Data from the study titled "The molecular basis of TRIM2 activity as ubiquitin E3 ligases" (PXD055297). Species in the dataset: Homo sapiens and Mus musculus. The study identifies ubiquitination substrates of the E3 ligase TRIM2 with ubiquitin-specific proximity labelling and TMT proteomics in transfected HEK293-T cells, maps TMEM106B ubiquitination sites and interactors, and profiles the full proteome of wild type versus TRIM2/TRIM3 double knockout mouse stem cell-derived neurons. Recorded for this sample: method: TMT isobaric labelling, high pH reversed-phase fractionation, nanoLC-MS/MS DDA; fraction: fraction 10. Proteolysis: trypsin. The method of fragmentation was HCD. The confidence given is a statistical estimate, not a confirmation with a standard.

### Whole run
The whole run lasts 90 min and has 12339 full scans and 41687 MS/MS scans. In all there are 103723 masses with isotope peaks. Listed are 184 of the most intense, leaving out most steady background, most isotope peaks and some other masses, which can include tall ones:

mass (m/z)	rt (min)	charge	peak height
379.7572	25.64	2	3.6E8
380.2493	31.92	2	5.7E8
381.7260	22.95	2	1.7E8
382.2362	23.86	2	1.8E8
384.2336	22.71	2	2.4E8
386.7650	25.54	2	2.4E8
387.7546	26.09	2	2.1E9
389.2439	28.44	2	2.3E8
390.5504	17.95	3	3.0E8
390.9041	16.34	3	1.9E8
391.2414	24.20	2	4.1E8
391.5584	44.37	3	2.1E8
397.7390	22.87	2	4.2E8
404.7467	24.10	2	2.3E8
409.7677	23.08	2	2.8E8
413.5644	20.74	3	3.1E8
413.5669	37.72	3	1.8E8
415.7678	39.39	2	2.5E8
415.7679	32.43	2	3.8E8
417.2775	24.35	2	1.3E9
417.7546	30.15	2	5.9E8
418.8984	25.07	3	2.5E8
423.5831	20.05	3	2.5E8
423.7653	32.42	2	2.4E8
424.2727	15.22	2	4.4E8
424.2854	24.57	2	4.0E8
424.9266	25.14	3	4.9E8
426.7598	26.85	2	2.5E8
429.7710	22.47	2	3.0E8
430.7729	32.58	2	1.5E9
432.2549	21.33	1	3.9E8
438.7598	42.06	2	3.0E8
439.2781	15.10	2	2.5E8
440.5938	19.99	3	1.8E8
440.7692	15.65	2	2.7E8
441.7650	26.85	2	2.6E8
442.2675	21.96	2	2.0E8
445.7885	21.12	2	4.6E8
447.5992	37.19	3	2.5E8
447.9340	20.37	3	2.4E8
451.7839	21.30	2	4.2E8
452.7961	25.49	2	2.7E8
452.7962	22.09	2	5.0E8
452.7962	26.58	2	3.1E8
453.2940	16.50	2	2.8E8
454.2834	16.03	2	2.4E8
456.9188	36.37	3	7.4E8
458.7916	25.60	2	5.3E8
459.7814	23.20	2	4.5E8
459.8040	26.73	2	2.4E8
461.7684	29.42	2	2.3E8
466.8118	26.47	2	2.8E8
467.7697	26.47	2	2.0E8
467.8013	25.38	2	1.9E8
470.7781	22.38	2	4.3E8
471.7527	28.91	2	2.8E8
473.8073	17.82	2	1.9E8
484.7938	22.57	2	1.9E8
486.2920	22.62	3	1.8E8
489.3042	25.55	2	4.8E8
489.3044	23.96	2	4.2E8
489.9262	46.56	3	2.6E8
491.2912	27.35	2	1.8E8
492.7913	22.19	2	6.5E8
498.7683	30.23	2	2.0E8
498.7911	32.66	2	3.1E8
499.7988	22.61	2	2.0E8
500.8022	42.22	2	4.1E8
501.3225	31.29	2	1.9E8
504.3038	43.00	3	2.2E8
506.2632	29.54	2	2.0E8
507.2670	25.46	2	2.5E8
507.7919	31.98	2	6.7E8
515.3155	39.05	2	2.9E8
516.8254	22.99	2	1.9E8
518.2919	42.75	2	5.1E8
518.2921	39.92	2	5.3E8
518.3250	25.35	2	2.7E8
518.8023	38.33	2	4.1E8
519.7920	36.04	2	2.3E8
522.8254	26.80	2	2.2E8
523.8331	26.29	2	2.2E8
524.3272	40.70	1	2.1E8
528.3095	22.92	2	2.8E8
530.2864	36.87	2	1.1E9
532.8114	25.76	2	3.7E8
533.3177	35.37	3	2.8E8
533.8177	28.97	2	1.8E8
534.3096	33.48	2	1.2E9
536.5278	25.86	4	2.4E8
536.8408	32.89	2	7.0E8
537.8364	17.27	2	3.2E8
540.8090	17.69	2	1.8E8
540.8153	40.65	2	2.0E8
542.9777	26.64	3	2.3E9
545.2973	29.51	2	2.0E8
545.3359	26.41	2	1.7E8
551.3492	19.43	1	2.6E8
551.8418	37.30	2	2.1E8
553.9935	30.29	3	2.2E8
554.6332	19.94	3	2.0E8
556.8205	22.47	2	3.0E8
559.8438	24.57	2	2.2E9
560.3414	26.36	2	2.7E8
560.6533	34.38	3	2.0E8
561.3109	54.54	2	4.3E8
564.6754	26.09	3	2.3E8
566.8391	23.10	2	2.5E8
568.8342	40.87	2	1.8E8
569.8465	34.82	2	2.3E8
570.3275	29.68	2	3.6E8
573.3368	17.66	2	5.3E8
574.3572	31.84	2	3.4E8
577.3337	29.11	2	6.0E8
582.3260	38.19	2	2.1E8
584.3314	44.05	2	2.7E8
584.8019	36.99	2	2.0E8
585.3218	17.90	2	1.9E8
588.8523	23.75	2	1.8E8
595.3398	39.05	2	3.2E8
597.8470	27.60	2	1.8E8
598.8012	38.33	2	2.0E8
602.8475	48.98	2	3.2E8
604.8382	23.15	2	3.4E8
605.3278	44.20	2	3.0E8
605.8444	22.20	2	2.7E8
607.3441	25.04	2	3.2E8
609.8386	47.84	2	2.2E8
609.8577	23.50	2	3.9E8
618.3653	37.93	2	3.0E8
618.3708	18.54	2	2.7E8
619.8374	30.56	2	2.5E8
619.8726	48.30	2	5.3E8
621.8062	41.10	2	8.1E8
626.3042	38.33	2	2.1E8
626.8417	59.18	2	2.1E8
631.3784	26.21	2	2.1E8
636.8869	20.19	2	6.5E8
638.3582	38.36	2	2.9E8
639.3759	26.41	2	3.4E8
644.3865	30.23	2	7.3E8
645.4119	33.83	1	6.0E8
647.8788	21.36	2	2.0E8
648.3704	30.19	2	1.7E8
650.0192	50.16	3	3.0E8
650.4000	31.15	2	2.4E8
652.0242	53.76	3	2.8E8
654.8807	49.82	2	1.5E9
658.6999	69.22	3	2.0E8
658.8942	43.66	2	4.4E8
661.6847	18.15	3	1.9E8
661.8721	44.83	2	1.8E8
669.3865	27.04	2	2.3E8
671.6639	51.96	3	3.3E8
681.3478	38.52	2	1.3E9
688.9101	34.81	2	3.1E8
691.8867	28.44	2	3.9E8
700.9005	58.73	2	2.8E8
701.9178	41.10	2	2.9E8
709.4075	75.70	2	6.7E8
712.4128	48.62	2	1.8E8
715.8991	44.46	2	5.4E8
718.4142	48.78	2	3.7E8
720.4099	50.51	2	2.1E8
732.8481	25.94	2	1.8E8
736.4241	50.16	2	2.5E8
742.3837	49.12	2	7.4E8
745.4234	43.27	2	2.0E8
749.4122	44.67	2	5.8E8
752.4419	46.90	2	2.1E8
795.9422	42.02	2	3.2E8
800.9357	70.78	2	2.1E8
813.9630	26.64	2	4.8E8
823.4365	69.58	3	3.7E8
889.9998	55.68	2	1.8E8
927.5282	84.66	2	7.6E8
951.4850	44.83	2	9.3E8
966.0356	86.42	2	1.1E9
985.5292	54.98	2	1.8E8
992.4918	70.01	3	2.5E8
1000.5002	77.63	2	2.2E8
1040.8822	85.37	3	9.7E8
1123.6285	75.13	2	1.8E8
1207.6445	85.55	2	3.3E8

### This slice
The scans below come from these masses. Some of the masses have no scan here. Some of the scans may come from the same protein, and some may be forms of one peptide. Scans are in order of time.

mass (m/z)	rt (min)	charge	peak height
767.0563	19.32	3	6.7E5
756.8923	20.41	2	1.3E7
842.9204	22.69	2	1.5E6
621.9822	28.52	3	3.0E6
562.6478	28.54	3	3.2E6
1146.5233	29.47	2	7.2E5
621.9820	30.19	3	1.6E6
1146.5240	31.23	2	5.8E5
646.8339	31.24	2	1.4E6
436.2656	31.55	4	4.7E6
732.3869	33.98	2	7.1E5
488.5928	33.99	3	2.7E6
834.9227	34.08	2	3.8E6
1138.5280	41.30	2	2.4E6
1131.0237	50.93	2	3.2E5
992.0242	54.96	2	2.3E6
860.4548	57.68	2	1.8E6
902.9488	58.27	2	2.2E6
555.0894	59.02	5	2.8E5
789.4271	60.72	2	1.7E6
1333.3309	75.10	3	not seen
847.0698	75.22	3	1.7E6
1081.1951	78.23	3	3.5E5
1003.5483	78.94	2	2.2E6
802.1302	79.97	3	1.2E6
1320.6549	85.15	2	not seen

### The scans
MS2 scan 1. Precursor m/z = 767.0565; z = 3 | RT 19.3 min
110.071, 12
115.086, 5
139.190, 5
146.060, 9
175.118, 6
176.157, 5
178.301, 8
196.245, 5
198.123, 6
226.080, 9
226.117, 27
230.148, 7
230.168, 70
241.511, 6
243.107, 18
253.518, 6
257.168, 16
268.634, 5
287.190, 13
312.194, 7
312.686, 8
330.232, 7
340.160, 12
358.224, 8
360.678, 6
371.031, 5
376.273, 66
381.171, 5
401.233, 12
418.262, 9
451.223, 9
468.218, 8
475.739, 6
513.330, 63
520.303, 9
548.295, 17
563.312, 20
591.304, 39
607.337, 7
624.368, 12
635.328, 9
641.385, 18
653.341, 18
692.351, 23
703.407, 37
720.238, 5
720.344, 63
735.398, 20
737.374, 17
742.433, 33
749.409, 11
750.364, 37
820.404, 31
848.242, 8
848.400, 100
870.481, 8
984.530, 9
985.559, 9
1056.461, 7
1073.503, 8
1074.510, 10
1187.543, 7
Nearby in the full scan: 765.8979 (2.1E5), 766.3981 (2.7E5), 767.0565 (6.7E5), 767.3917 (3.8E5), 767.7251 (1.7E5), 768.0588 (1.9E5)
Peaks accounted for:
imm(H)	110.071
internal-QP-CO	198.123
internal-QP	226.117
tag ion	230.168
internal-QN	243.107
y2++	257.168
b1	287.190
y3-NH3++	312.686
internal-PQN	340.160
y1	376.273
b2	401.233
internal-QPQN	468.218
y2	513.330
a3	563.312
b3	591.304
y3-NH3	624.368
y3	641.385
a4	692.351
b4	720.344
y4	742.433
a5	820.404
b5	848.400
y5	870.481
y6	984.530
b7	1073.503
b7 isotope	1074.510
b8	1187.543
Leading candidate: [TMT6plex]-GNW[Trp->Kynurenin]EQPQNQNQTQHK[TMT6plex] (very likely, 90%)

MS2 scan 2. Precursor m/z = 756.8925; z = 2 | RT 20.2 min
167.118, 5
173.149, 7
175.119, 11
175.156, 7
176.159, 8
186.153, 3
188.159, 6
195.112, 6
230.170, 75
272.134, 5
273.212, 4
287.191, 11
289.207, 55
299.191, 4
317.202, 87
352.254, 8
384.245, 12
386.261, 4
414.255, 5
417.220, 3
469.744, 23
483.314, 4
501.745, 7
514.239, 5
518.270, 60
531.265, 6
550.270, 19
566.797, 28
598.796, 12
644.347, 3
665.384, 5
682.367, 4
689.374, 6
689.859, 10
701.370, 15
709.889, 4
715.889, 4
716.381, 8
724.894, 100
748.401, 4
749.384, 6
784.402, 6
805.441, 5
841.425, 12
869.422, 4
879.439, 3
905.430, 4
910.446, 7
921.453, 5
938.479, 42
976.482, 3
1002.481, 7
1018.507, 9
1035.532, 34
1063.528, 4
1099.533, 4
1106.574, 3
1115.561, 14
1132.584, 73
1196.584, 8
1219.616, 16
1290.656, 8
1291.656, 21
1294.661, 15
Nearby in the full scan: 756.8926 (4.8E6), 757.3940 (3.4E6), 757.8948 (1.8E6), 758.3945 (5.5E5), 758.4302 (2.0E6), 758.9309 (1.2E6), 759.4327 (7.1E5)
Peaks accounted for:
y1	175.119
tag ion	230.170
y2-NH3	272.134
a1	289.207
b1	317.202
a2	386.261
b2	414.255
y3	417.220
y9-CH4SO++	469.744
a3	483.314
y9++	501.745
y4-NH3	514.239
y10-CH4SO++	518.270
y4	531.265
y10++	550.270
y11-CH4SO++	566.797
y11++	598.796
y5	644.347
b5	665.384
y6	701.370
parent-CH4SO++	724.894
y7-CH4SO	784.402
b7-CH4SO	805.441
y8-CH4SO	841.425
y8	905.430
y9-CH4SO	938.479
y9	1002.481
y10-CH4SO	1035.532
y10	1099.533
y11-CH4SO	1132.584
y11	1196.584
Leading candidate: [TMT6plex]-SPPPGM[Oxidation]GLNQNR (near certain, 99%)

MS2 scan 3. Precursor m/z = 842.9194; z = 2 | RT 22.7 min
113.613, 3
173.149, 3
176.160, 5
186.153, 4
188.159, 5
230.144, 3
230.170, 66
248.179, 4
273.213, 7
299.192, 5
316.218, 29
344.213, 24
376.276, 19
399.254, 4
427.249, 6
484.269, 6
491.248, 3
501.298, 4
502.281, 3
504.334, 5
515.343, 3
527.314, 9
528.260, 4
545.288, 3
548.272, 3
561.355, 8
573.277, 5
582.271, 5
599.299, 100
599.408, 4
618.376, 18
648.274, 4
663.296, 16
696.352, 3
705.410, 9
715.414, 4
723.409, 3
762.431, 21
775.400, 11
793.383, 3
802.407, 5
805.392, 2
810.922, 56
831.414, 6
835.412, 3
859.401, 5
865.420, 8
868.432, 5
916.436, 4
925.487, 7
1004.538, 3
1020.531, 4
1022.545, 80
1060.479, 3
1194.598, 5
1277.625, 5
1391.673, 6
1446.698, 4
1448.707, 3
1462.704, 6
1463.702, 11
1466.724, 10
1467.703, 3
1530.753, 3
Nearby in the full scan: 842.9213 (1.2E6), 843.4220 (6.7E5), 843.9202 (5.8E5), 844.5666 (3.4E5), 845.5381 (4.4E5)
Peaks accounted for:
tag ion	230.170
a1	316.218
b1	344.213
y1	376.276
b2-CH4SO	427.249
b3-CH4SO	484.269
b2	491.248
y2	504.334
b3	548.272
y3	561.355
b4-CH4SO	599.299
y4	618.376
b4	663.296
b5-CH4SO	696.352
y5	705.410
y6	762.431
parent-CH4SO++	810.922
b7-CH4SO	916.436
y7	925.487
y8-H2O	1004.538
y8	1022.545
y10	1194.598
y11-CH4SO	1277.625
Leading candidate: [TMT6plex]-NM[Oxidation]GDPYGSGGQK[TMT6plex] (near certain, 99%)

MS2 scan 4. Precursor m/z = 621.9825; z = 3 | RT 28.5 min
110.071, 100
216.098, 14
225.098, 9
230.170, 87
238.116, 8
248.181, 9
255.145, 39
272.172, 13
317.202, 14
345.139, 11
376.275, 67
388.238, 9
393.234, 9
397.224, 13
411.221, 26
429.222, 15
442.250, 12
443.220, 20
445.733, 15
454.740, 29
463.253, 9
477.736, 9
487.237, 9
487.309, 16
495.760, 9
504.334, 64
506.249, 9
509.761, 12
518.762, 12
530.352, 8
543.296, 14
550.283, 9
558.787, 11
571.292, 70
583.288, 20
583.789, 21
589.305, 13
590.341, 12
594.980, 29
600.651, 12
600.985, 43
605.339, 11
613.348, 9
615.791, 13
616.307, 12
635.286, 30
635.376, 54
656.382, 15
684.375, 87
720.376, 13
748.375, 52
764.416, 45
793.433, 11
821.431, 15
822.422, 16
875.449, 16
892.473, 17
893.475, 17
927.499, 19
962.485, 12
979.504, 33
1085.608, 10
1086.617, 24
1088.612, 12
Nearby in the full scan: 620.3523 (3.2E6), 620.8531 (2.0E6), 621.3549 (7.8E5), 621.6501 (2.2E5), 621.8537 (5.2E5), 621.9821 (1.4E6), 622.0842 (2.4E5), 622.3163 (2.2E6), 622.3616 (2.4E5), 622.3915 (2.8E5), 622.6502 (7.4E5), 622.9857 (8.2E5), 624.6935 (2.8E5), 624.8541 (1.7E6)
Peaks accounted for:
imm(H)	110.071
tag ion	230.170
internal-SQE	345.139
y1	376.275
b2-CH4SO	442.250
b5++	443.220
b6-H2O++	477.736
y2-NH3	487.309
y2	504.334
b2	506.249
y7++	558.787
b3-CH4SO	571.292
parent-CH4SO+++	600.651
parent-NH3+++	616.307
b3	635.286
y3	635.376
b4-CH4SO	684.375
a4	720.376
b4	748.375
y4	764.416
b5-CH4SO	821.431
y5-NH3	875.449
y5	892.473
y5 isotope	893.475
y6-NH3	962.485
y6	979.504
Leading candidate: [TMT6plex]-M[Oxidation]EELHSQEMQK[TMT6plex] (near certain, 99%)

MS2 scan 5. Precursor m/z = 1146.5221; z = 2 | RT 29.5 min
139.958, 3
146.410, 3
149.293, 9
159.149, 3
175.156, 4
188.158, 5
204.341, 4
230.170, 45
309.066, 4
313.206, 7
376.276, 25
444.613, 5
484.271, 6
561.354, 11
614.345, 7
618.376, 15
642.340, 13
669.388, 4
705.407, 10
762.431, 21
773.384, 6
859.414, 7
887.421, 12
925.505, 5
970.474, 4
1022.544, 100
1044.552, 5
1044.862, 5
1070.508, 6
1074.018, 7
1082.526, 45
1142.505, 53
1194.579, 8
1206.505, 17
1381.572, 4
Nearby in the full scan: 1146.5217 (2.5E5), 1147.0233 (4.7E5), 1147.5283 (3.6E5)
Peaks accounted for:
tag ion	230.170
y1	376.276
b4-CH4SO	484.271
y3	561.354
y4	618.376
b6-CH4SO	642.340
y5	705.407
y6	762.431
y8	1022.544
y10	1194.579
b11-CH4SO	1206.505
Leading candidate: [TMT6plex]-M[Oxidation]GGGGTM[Oxidation]NMGDPYGSGGQK[TMT6plex] (long shot, 35%); [TMT6plex]-MGGGGTM[Oxidation]NM[Oxidation]GDPYGSGGQK[TMT6plex] (long shot, 30%); [TMT6plex]-M[Oxidation]GGGGTMNM[Oxidation]GDPYGSGGQK[TMT6plex] (long shot, 25%)

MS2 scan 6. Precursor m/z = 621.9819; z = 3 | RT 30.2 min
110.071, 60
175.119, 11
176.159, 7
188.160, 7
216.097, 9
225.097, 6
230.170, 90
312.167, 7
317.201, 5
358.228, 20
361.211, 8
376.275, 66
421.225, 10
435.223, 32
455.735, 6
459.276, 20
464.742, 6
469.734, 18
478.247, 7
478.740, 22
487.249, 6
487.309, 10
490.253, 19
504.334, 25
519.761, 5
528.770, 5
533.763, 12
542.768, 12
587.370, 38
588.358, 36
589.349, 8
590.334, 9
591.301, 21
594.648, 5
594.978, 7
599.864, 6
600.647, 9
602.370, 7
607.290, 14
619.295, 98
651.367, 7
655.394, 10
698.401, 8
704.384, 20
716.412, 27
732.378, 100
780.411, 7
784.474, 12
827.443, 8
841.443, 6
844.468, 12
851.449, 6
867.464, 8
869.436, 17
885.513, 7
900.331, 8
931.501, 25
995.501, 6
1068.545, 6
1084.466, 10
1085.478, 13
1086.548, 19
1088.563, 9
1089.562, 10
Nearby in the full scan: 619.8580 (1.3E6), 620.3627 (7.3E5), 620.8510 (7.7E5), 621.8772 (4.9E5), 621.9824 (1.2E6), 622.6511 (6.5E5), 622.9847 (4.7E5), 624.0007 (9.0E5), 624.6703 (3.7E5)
Peaks accounted for:
imm(H)	110.071
internal-SQ	216.097
internal-HS	225.097
tag ion	230.170
b1	361.211
y1	376.275
b5++	435.223
b6-H2O++	469.734
b6++	478.740
y2-NH3	487.309
b2	490.253
y2	504.334
b7-H2O++	533.763
b7++	542.768
y3-CH4SO	587.370
a3	591.301
parent-CH4SO+++	600.647
b8++	607.290
b3	619.295
y3	651.367
a4	704.384
y4-CH4SO	716.412
b4	732.378
y4	780.411
a5	841.443
y5-CH4SO	844.468
b5	869.436
y6-CH4SO	931.501
y6	995.501
Leading candidate: [TMT6plex]-MEELHSQEM[Oxidation]QK[TMT6plex] (near certain, 99%)

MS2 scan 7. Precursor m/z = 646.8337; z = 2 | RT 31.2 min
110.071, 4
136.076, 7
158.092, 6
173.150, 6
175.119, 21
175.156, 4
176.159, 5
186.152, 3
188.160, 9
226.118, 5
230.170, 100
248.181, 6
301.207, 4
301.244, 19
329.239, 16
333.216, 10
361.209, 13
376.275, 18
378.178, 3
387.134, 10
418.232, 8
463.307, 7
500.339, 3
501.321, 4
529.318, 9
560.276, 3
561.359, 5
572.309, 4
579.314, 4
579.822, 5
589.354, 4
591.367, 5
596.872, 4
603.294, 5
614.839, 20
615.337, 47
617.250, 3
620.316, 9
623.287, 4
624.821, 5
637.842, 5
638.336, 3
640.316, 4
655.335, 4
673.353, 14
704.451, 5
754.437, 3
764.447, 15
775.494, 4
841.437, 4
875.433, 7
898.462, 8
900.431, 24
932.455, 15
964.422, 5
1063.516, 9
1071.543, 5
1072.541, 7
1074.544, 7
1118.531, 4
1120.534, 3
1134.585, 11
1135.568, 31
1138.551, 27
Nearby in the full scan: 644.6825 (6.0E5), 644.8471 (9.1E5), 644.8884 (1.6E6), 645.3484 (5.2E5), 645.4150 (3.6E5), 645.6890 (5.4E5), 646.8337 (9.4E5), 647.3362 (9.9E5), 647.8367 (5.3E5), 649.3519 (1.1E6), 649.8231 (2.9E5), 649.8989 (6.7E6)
Peaks accounted for:
imm(Y)	136.076
y1-NH3	158.092
y1	175.119
internal-PAG	226.118
tag ion	230.170
a1	333.216
b1	361.209
y3-NH3	378.178
b2	418.232
b4	572.309
y6-NH3	603.294
y6	620.316
b5-H2O	655.335
b5	673.353
b7	841.437
y9	875.433
b8	898.462
y10	932.455
b10	1118.531
Leading candidate: [TMT6plex]-MGPGTPAGYGR (near certain, 99%)

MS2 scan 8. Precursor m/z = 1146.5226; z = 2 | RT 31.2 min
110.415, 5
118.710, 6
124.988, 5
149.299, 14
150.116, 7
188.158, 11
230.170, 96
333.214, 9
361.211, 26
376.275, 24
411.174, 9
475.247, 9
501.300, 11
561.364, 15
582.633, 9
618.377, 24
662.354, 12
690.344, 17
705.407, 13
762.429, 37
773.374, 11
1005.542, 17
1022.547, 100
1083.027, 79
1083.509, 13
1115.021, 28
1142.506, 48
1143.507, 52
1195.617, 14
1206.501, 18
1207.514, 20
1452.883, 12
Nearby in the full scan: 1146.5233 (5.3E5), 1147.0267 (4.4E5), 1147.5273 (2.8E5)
Compared with scan 3, the neutral mass is about 607.21 Da heavier. Shared peaks include scan 3's y1, y4, y5, y6 and y8.
Peaks accounted for:
tag ion	230.170
a1	333.214
b1	361.211
y1	376.275
y4	618.377
b6	690.344
y5	705.407
y6	762.429
y8	1022.547
b11-CH4SO	1206.501
b11-CH4SO isotope	1207.514
Leading candidate: [TMT6plex]-MGGGGTM[Oxidation]NM[Oxidation]GDPYGSGGQK[TMT6plex] (near certain, 99%)

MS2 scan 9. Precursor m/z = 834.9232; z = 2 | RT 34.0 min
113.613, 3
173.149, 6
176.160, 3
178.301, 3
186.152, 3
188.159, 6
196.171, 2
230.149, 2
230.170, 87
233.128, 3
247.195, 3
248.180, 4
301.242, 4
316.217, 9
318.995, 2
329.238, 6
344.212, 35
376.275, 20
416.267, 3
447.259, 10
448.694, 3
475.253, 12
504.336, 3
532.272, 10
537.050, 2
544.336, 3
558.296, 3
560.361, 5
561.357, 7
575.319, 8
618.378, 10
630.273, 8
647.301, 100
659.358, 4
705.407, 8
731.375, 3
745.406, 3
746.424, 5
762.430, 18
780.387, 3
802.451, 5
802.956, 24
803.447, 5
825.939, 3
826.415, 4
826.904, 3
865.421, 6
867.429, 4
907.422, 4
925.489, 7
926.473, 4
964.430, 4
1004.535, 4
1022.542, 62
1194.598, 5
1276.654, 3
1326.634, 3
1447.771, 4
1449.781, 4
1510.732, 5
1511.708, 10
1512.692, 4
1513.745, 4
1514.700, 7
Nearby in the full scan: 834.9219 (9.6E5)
Against scan 3, this peptide measures about 15.99 Da lighter. The peaks in common include scan 3's y2, y3, y4, y5, y6, y7, y8 and y10. Moved by the same mass: that scan's b2 to 475.253, b3 to 532.272, b4 to 647.301.
Peaks accounted for:
tag ion	230.170
a1	316.217
b1	344.212
y1	376.275
a2	447.259
b2	475.253
y2	504.336
b3	532.272
y3-NH3	544.336
y3	561.357
y4	618.378
b4-NH3	630.273
b4	647.301
y5	705.407
y6-NH3	745.406
y6	762.430
parent-NH3++	826.415
b6	907.422
y7	925.489
b7	964.430
y8-H2O	1004.535
y8	1022.542
y10	1194.598
Leading candidate: [TMT6plex]-NMGDPYGSGGQK[TMT6plex] (near certain, 99%)

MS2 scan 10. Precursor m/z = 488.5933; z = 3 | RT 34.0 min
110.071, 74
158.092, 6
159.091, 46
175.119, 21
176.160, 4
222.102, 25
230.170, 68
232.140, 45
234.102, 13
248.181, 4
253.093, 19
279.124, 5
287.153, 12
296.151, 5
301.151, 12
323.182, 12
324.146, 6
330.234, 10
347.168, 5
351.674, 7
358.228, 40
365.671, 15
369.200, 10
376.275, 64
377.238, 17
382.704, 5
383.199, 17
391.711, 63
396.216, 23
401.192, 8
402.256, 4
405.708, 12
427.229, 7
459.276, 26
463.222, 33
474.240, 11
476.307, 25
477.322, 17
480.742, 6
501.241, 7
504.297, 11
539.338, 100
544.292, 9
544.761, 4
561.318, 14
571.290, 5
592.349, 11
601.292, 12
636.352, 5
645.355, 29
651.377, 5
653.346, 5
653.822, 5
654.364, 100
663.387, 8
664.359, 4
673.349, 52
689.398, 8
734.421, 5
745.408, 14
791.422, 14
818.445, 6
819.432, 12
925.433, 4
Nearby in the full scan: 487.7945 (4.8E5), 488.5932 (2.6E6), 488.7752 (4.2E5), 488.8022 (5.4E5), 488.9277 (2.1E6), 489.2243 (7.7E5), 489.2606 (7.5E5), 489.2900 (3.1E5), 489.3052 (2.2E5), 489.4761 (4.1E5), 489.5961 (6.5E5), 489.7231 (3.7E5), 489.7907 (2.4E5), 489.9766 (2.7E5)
Peaks accounted for:
imm(H)	110.071
imm(W)	159.091
tag ion	230.170
internal-HD	253.093
internal-WH-CO	296.151
internal-WH	324.146
a1	330.234
b1	358.228
y1	376.275
y4++	396.216
b4++	405.708
a2	459.276
b5++	463.222
y5-NH3++	480.742
y2	539.338
y3-H2O	636.352
a3	645.355
y3	654.364
b3	673.349
y4	791.422
b5	925.433
Leading candidate: [TMT6plex]-QEWHDYK[TMT6plex] (near certain, 99%)

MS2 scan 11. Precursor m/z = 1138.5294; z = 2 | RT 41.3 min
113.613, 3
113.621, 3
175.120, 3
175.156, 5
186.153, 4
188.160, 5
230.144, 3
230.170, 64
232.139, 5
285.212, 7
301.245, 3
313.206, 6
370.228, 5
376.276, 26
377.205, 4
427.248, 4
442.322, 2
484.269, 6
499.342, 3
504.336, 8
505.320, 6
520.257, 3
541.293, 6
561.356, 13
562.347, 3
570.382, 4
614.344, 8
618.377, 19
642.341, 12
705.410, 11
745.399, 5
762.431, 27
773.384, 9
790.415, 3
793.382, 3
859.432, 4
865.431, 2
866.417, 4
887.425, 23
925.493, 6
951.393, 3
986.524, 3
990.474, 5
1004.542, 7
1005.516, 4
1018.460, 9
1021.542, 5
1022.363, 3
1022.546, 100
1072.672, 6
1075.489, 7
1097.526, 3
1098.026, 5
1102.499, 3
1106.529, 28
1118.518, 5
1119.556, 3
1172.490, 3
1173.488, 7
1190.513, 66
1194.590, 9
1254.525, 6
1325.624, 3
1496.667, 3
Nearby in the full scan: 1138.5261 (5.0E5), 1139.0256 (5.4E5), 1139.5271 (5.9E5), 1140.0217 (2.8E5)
Against scan 8, this peptide measures about 15.99 Da lighter. Shared peaks include that scan's y1, y4, y5, y6 and y8.
Peaks accounted for:
tag ion	230.170
b2-CH4SO	370.228
y1	376.276
b1	377.205
b3-CH4SO	427.248
b4-CH4SO	484.269
y2	504.336
b5-CH4SO	541.293
y3	561.356
y4	618.377
b6-CH4SO	642.341
y5	705.410
y6-NH3	745.399
y6	762.431
b7-CH4SO	773.384
b8-CH4SO	887.425
y7	925.493
y8-H2O	1004.542
y8-NH3	1005.516
b9-CH4SO	1018.460
y8	1022.546
b10-CH4SO	1075.489
parent-CH4SO++	1106.529
y9-H2O	1119.556
b11-CH4SO	1190.513
y10	1194.590
y11	1325.624
Leading candidate: [TMT6plex]-M[Oxidation]GGGGTMNMGDPYGSGGQK[TMT6plex] (very likely, 90%); [TMT6plex]-MGGGGTM[Oxidation]NMGDPYGSGGQK[TMT6plex] (long shot, 5%)

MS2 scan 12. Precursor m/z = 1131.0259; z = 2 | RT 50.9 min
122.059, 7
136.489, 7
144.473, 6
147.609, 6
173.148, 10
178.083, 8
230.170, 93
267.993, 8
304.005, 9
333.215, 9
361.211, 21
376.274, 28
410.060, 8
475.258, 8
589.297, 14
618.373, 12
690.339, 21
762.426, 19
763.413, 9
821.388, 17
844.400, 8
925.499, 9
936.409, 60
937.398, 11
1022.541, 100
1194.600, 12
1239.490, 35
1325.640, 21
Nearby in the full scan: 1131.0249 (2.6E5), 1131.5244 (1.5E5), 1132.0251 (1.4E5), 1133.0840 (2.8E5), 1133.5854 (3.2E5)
Against scan 11, this peptide measures about 15.01 Da lighter. The peaks in common include that scan's y1, y4, y6, y7, y8, y10 and y11.
Peaks accounted for:
tag ion	230.170
a1	333.215
b1	361.211
y1	376.274
b3	475.258
b5	589.297
y4	618.373
b6	690.339
y6	762.426
b7	821.388
y7	925.499
b8	936.409
y8	1022.541
y10	1194.600
b11	1239.490
y11	1325.640
Leading candidate: [TMT6plex]-MGGGGTMN[Deamidated]MGDPYGSGGQK[TMT6plex] (very likely, 90%)

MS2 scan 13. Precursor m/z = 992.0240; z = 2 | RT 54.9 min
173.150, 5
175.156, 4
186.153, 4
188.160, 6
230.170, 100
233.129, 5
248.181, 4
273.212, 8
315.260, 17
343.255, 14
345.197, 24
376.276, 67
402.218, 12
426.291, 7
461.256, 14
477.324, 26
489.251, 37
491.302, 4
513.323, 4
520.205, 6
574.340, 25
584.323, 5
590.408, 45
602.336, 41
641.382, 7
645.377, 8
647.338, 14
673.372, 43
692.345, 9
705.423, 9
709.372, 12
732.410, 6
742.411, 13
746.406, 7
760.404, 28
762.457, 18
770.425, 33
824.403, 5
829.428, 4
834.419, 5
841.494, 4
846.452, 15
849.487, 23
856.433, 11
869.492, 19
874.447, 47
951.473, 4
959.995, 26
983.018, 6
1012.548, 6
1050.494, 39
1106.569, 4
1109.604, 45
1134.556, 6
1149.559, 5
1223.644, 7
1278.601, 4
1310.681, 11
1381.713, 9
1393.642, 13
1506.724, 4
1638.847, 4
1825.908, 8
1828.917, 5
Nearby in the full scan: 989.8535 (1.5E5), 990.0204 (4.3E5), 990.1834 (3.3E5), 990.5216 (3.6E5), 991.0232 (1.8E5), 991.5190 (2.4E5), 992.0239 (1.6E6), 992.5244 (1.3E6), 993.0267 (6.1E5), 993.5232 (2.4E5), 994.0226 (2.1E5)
Peaks accounted for:
tag ion	230.170
b1	345.197
y1	376.276
b2	402.218
a3	461.256
y2	477.324
b3	489.251
internal-PYSGD	520.205
a4	574.340
b4-H2O	584.323
y3	590.408
b4	602.336
a5	645.377
b5	673.372
a6	732.410
b6	760.404
y5	762.457
a7	846.452
y6	849.487
b7-H2O	856.433
b7	874.447
parent-H2O++	983.018
y7	1012.548
a9	1106.569
y8	1109.604
b9	1134.556
y9	1223.644
y10	1310.681
y11	1381.713
b12	1393.642
b13	1506.724
y14	1638.847
Leading candidate: [TMT6plex]-DGSLASNPYSGDLTK[TMT6plex] (near certain, 99%)

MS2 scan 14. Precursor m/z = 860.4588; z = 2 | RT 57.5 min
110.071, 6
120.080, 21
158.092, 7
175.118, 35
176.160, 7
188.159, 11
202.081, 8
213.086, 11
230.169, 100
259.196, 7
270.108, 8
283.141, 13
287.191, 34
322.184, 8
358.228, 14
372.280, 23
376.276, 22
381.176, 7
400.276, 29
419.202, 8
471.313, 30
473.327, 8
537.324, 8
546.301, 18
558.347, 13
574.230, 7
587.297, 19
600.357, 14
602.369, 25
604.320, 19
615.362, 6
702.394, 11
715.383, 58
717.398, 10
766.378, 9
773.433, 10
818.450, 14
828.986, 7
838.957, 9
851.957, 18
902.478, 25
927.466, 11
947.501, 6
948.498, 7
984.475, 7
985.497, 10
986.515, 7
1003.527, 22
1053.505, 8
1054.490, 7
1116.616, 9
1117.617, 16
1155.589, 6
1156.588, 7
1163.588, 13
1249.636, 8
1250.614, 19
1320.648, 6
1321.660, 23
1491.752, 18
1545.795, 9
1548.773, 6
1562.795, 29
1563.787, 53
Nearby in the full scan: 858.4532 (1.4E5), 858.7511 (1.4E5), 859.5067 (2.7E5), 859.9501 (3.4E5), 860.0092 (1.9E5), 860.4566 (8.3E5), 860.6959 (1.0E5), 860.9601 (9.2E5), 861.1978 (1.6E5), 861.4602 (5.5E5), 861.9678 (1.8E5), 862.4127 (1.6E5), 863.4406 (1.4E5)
Peaks accounted for:
imm(F)	120.080
y1-NH3	158.092
y1	175.118
tag ion	230.169
a1	259.196
internal-PAN	283.141
b1	287.191
y2	322.184
a2	372.280
b2	400.276
y3-NH3	419.202
b3	471.313
b4	558.347
y5-NH3	587.297
y5	604.320
b5	615.362
b6	702.394
y6	717.398
b7	773.433
y7	818.450
parent-NH3++	851.957
b8	902.478
y8	947.501
y8 isotope	948.498
b9-H2O	985.497
b9	1003.527
b10	1116.616
y12	1249.636
y13	1320.648
b14	1545.795
Leading candidate: [TMT6plex]-GLASGSAETLPANFR (very likely, 90%)

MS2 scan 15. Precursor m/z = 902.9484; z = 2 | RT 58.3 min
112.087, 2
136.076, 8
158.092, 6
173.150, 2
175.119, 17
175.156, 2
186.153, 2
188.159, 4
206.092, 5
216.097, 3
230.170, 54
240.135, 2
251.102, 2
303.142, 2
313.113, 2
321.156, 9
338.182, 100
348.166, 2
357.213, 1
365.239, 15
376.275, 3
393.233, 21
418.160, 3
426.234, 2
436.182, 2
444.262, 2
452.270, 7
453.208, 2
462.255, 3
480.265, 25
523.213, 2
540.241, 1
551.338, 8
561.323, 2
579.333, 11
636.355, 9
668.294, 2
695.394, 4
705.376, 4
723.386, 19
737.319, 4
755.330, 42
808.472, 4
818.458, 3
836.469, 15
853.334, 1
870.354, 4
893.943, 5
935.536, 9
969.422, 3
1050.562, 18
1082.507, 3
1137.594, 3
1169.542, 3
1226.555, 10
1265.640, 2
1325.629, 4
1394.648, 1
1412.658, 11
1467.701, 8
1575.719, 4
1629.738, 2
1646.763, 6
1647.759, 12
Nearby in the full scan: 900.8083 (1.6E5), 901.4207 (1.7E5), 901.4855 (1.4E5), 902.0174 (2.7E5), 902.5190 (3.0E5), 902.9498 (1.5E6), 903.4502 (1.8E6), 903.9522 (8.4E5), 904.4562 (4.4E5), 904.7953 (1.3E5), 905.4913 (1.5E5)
Peaks accounted for:
imm(R-NH3)	112.087
imm(Y)	136.076
y1-NH3	158.092
y1	175.119
internal-SQ	216.097
tag ion	230.170
y2-NH3	321.156
y2	338.182
internal-VGSL	357.213
a1	365.239
b1	393.233
y3-NH3	436.182
a2	452.270
y3	453.208
b2-H2O	462.255
b2	480.265
y4-NH3	523.213
y4	540.241
a3	551.338
b3-H2O	561.323
b3	579.333
b4	636.355
y5	668.294
a5	695.394
b5-H2O	705.376
b5	723.386
y6-H2O	737.319
y6	755.330
a6	808.472
b6-H2O	818.458
b6	836.469
y7-NH3	853.334
y7	870.354
parent-H2O++	893.943
b7	935.536
y8	969.422
b8	1050.562
y9	1082.507
b9	1137.594
y10	1169.542
y11	1226.555
b10	1265.640
y12	1325.629
y13-H2O	1394.648
y13	1412.658
b12	1467.701
Leading candidate: [TMT6plex]-YSVGSLVDSQSDYR (near certain, 99%)

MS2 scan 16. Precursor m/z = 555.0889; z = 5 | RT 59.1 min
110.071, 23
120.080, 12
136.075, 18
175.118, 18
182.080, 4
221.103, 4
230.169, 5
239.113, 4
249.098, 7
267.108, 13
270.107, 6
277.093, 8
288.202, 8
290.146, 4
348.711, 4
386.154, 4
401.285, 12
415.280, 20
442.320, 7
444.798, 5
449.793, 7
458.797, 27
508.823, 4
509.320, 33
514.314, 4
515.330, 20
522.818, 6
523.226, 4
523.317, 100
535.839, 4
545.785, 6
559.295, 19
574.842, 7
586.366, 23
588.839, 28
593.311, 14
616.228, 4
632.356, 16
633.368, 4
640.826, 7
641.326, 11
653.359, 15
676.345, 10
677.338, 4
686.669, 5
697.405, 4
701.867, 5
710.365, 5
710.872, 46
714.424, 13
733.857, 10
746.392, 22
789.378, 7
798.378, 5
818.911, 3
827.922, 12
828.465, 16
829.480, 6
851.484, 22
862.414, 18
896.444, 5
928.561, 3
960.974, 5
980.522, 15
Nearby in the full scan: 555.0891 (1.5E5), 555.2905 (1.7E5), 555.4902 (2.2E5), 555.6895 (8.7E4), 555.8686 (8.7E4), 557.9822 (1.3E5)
Peaks accounted for:
imm(H)	110.071
imm(Y)	136.075
y1	175.118
tag ion	230.169
internal-HE-CO	239.113
internal-HE-H2O	249.098
internal-HE	267.108
y2	288.202
y3	401.285
b3++	415.280
b4-H2O++	449.793
b4++	458.797
b5-H2O++	514.314
y4	515.330
b5++	523.317
y9++	559.295
y5	586.366
b6++	588.839
y10++	640.826
y10++ isotope	641.326
b7++	653.359
y11++	676.345
b13+++	686.669
b8-H2O++	701.867
b8++	710.872
y6	714.424
y12++	733.857
b9++	746.392
y13-H2O++	789.378
y13++	798.378
b10-H2O++	818.911
b10++	827.922
y7	851.484
b11++	896.444
b12++	960.974
y8	980.522
Leading candidate: [TMT6plex]-K[TMT6plex]LESEMEDAYHEHQANLLR (near certain, 99%)

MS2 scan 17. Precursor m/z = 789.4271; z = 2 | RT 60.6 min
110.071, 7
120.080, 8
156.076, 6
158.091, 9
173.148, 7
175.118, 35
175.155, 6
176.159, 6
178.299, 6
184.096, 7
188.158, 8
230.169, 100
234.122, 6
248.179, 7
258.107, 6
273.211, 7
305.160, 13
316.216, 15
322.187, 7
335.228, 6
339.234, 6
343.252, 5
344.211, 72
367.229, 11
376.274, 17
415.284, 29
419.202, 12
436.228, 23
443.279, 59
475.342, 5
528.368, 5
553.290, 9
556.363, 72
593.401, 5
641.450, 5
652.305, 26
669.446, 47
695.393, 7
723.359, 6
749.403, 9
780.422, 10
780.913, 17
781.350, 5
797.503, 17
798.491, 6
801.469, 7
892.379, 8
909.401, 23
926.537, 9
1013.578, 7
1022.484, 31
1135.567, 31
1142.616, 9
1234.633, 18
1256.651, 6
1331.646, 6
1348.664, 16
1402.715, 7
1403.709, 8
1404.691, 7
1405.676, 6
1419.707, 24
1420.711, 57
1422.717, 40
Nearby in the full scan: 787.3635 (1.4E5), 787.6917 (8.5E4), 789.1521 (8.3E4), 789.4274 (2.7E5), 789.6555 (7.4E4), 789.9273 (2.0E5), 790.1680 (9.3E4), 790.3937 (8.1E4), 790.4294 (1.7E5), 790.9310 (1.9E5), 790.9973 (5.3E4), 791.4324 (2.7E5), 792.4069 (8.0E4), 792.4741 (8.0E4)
Peaks accounted for:
imm(F)	120.080
y1-NH3	158.091
y1	175.118
tag ion	230.169
internal-QE	258.107
y2-NH3	305.160
a1	316.216
y2	322.187
b1	344.211
a2	415.284
y3-NH3	419.202
y3	436.228
b2	443.279
a3	528.368
b3	556.363
a4	641.450
y5	652.305
b4	669.446
parent-H2O++	780.422
parent-NH3++	780.913
y6	781.350
b5	797.503
y7-NH3	892.379
y7	909.401
b6	926.537
b7	1013.578
y8	1022.484
y9	1135.567
b8	1142.616
y10	1234.633
b9	1256.651
Leading candidate: [TMT6plex]-NVLIQESENFR (near certain, 99%)

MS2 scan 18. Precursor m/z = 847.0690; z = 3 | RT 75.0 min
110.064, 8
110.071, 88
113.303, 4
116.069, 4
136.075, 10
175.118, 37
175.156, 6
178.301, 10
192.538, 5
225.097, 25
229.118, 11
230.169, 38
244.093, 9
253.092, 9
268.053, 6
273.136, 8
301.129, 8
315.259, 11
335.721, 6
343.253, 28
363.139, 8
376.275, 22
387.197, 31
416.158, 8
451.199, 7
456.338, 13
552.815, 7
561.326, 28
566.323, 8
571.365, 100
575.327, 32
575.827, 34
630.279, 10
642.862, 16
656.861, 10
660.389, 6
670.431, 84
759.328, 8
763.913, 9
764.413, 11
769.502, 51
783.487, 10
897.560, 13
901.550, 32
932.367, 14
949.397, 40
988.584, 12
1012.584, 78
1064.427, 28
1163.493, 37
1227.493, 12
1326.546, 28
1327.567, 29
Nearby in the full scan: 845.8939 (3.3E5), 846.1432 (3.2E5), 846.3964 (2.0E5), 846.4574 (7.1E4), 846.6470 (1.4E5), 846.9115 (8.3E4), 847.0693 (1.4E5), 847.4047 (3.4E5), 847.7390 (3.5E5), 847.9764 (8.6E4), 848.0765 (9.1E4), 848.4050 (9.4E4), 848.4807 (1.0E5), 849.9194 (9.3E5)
Peaks accounted for: no assignments
Leading candidate: no reliable match

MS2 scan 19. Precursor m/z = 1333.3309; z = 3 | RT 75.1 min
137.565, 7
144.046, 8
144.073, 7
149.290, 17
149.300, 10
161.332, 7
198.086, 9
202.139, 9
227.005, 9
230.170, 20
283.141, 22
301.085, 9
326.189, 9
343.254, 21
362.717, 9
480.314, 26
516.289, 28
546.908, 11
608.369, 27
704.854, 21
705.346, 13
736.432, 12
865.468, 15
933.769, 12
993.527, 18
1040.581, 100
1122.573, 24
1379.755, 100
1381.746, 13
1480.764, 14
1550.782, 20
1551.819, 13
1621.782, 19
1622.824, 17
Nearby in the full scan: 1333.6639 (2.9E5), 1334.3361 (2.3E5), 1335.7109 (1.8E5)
Peaks accounted for:
tag ion	230.170
internal-PAN	283.141
b1	343.254
b2	480.314
y5	516.289
b3	608.369
b10++	704.854
b4	736.432
b5	865.468
b6	993.527
y10	1040.581
b7	1122.573
y13	1379.755
b12	1550.782
b13	1621.782
Leading candidate: [TMT6plex]-LHQQEQETQGAAAPANPEM[Oxidation]DNLPLEPNSILGQVGR (likely, 80%)

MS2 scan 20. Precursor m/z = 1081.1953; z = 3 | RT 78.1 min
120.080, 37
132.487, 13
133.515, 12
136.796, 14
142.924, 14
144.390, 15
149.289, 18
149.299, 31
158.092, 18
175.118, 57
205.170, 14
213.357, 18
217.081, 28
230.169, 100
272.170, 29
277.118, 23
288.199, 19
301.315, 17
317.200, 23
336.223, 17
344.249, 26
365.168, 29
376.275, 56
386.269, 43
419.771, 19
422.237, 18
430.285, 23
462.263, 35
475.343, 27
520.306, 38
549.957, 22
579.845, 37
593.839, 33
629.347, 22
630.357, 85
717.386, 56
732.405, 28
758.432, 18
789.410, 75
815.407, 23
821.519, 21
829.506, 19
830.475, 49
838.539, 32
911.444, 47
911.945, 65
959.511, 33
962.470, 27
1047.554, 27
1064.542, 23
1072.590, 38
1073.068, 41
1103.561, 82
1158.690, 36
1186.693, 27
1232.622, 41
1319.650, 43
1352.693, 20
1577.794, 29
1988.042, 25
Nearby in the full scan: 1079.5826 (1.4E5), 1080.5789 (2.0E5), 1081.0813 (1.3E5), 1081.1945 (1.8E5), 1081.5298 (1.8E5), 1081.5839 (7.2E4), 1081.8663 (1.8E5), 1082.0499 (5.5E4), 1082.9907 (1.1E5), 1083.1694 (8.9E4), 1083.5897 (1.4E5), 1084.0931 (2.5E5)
Peaks accounted for:
imm(F)	120.080
y1-NH3	158.092
y1	175.118
internal-DT	217.081
tag ion	230.169
internal-FE	277.118
y2	288.199
b1	386.269
b5++	419.771
y4	462.263
b8++	520.306
b9++	593.839
y6	630.357
y7	717.386
b12++	789.410
b5-NH3	821.519
y8	830.475
b5	838.539
b14++	911.444
b14++ isotope	911.945
y9	959.511
y11	1103.561
b9	1186.693
y12	1232.622
y13	1319.650
b12	1577.794
Leading candidate: [TMT6plex]-RPLLEGSGFFEDEDTSEGSELSPASSLR (near certain, 99%)

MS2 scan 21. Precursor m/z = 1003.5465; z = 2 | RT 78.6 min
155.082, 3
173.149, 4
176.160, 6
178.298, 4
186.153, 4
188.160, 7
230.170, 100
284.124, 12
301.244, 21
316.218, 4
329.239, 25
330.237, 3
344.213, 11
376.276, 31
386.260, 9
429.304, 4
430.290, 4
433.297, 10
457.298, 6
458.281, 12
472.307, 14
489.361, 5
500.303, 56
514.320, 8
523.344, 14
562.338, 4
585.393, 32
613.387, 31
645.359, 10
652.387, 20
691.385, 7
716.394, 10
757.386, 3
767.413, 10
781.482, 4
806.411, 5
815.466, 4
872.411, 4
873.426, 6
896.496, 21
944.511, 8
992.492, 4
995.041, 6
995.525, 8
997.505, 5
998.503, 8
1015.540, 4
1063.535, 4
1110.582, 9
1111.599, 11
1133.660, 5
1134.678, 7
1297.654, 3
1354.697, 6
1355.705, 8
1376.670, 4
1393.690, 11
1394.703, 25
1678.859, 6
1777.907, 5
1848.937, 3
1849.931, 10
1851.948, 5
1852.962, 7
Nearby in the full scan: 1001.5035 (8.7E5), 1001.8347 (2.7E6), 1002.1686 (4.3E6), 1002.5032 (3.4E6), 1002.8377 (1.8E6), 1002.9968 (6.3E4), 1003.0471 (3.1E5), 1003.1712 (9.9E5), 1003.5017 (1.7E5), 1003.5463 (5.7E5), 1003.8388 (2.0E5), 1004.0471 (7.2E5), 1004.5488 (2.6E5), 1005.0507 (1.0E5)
Peaks accounted for:
tag ion	230.170
internal-PAD	284.124
a1	301.244
b1	329.239
y1	376.276
b2	386.260
a3	472.307
b3	500.303
y2	523.344
a4	585.393
b4	613.387
y3	652.387
y4	767.413
b6	781.482
b7	896.496
parent-NH3++	995.041
y6	997.505
y7	1110.582
b11	1354.697
b11 isotope	1355.705
y10-NH3	1376.670
y10	1393.690
Leading candidate: [TMT6plex]-VGNLPADITEDEFK[TMT6plex] (near certain, 99%)

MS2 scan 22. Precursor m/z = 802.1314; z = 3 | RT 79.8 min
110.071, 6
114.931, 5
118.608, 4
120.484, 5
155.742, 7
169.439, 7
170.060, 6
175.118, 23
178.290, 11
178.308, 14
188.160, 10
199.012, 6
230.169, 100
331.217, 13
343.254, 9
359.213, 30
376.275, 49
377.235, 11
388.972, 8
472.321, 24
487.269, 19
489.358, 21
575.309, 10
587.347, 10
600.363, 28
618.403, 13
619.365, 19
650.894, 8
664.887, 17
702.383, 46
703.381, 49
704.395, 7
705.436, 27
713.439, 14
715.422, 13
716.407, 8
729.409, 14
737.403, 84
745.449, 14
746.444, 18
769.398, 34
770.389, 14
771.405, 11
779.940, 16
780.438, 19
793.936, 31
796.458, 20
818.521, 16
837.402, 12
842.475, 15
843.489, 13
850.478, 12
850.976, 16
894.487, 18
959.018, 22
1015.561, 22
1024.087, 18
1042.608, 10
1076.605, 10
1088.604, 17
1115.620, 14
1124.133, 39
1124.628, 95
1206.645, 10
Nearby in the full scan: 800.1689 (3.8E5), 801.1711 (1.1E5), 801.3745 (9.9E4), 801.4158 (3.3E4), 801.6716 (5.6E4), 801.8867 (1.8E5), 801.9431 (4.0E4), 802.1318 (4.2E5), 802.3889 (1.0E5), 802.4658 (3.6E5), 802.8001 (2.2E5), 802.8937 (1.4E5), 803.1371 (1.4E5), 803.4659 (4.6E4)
Peaks accounted for:
tag ion	230.169
a1	331.217
b1	359.213
y1	376.275
b2	487.269
y2	489.358
b3	600.363
y3	618.403
b7++	664.887
y4	705.436
b4	713.439
b8++	729.409
b9++	793.936
parent-NH3+++	796.458
y5	818.521
b5	842.475
b10++	850.478
b10++ isotope	850.976
y7	1076.605
Leading candidate: [TMT6plex]-EQLLEK[TMT6plex]EEEISELK[TMT6plex] (near certain, 99%)

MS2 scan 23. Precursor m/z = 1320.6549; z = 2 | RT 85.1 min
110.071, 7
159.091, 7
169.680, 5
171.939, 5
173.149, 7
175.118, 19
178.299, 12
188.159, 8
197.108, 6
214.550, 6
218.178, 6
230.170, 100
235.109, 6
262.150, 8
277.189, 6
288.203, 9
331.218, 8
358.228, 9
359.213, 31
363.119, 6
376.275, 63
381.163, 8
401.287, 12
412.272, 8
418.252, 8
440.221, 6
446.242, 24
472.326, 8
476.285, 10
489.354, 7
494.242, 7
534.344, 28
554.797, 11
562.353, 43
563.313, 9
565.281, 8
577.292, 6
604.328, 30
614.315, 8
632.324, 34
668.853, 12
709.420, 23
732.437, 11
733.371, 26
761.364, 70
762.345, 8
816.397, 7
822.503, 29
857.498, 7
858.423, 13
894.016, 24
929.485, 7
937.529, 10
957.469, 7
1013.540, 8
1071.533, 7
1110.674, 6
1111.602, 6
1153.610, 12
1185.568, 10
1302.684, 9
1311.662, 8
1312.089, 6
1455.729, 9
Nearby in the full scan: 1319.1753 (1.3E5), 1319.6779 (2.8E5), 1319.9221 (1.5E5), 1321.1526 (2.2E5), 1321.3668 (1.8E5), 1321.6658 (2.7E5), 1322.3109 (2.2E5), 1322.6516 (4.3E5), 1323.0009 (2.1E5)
Peaks accounted for:
imm(W)	159.091
tag ion	230.170
a1	331.218
b1	359.213
y1	376.275
a2	418.252
b2	446.242
y2	562.353
a3	604.328
b3-H2O	614.315
b3	632.324
y3	709.420
a4	733.371
b4	761.364
y4	822.503
b5	858.423
a6	929.485
y5	937.529
b6	957.469
b7	1071.533
y7	1153.610
b8	1185.568
y9	1311.662
y11	1455.729
Leading candidate: [TMT6plex]-ESWEPVNNGSGTSEDLFWK[TMT6plex] (near certain, 99%)

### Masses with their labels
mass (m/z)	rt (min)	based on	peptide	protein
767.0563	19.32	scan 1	[TMT6plex]-GNW[Trp->Kynurenin]EQPQNQNQTQHK[TMT6plex]	Ubap2l
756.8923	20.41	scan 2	[TMT6plex]-SPPPGM[Oxidation]GLNQNR	Sfpq
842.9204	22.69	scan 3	[TMT6plex]-NM[Oxidation]GDPYGSGGQK[TMT6plex]	Sfpq
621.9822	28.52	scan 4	[TMT6plex]-M[Oxidation]EELHSQEMQK[TMT6plex]	Sfpq
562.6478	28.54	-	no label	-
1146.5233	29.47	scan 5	[TMT6plex]-M[Oxidation]GGGGTM[Oxidation]NMGDPYGSGGQK[TMT6plex] (site uncertain)	Sfpq
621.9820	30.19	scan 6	[TMT6plex]-MEELHSQEM[Oxidation]QK[TMT6plex]	Sfpq
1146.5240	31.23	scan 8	[TMT6plex]-MGGGGTM[Oxidation]NM[Oxidation]GDPYGSGGQK[TMT6plex]	Sfpq
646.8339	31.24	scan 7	[TMT6plex]-MGPGTPAGYGR	Sfpq
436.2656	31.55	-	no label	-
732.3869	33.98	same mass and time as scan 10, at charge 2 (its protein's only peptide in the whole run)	[TMT6plex]-QEWHDYK[TMT6plex]	CHRNA4 (rests on one peptide)
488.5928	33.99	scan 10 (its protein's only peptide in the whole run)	[TMT6plex]-QEWHDYK[TMT6plex]	CHRNA4 (rests on one peptide)
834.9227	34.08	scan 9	[TMT6plex]-NMGDPYGSGGQK[TMT6plex]	Sfpq
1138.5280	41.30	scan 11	[TMT6plex]-M[Oxidation]GGGGTMNMGDPYGSGGQK[TMT6plex] (site uncertain)	Sfpq
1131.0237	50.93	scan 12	[TMT6plex]-MGGGGTMN[Deamidated]MGDPYGSGGQK[TMT6plex]	Sfpq
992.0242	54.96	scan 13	[TMT6plex]-DGSLASNPYSGDLTK[TMT6plex]	Ubap2l
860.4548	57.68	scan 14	[TMT6plex]-GLASGSAETLPANFR	a variant or close relative of Ppfia2
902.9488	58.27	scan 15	[TMT6plex]-YSVGSLVDSQSDYR	Ppfia2
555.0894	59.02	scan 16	[TMT6plex]-K[TMT6plex]LESEMEDAYHEHQANLLR	Sfpq
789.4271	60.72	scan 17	[TMT6plex]-NVLIQESENFR	Ppfia2
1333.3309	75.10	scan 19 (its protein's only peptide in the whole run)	[TMT6plex]-LHQQEQETQGAAAPANPEM[Oxidation]DNLPLEPNSILGQVGR (uncertain)	Bak1, if the peptide is right (rests on one peptide)
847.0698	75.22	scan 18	no label	-
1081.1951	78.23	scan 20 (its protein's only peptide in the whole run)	[TMT6plex]-RPLLEGSGFFEDEDTSEGSELSPASSLR	Pcnx3 (rests on one peptide)
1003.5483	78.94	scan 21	[TMT6plex]-VGNLPADITEDEFK[TMT6plex]	Sfpq
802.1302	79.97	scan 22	[TMT6plex]-EQLLEK[TMT6plex]EEEISELK[TMT6plex]	Ppfia2
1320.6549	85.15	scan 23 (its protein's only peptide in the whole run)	[TMT6plex]-ESWEPVNNGSGTSEDLFWK[TMT6plex]	CADPS (or a close relative) (rests on one peptide)

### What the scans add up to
- Scans 1 and 13: 2 peptides of Ubiquitin-associated protein 2-like (Ubap2l, Q80X50). These scans cover residues 12-26 and 870-884 of its 1107 residues.
- Scans 2, 3, 4, 5, 6, 7, 8, 9, 11, 12, 16 and 21: 7 peptides of Splicing factor, proline- and glutamine-rich (Sfpq, Q8VIJ6). These scans cover residues 33-44, 293-306, 510-528, 541-551, 604-622 and 675-685 of its 699 residues.
- Scans 14, 15, 17 and 22: 4 peptides of Liprin-alpha-2 (Ppfia2, Q8BSS9) or of its close relatives.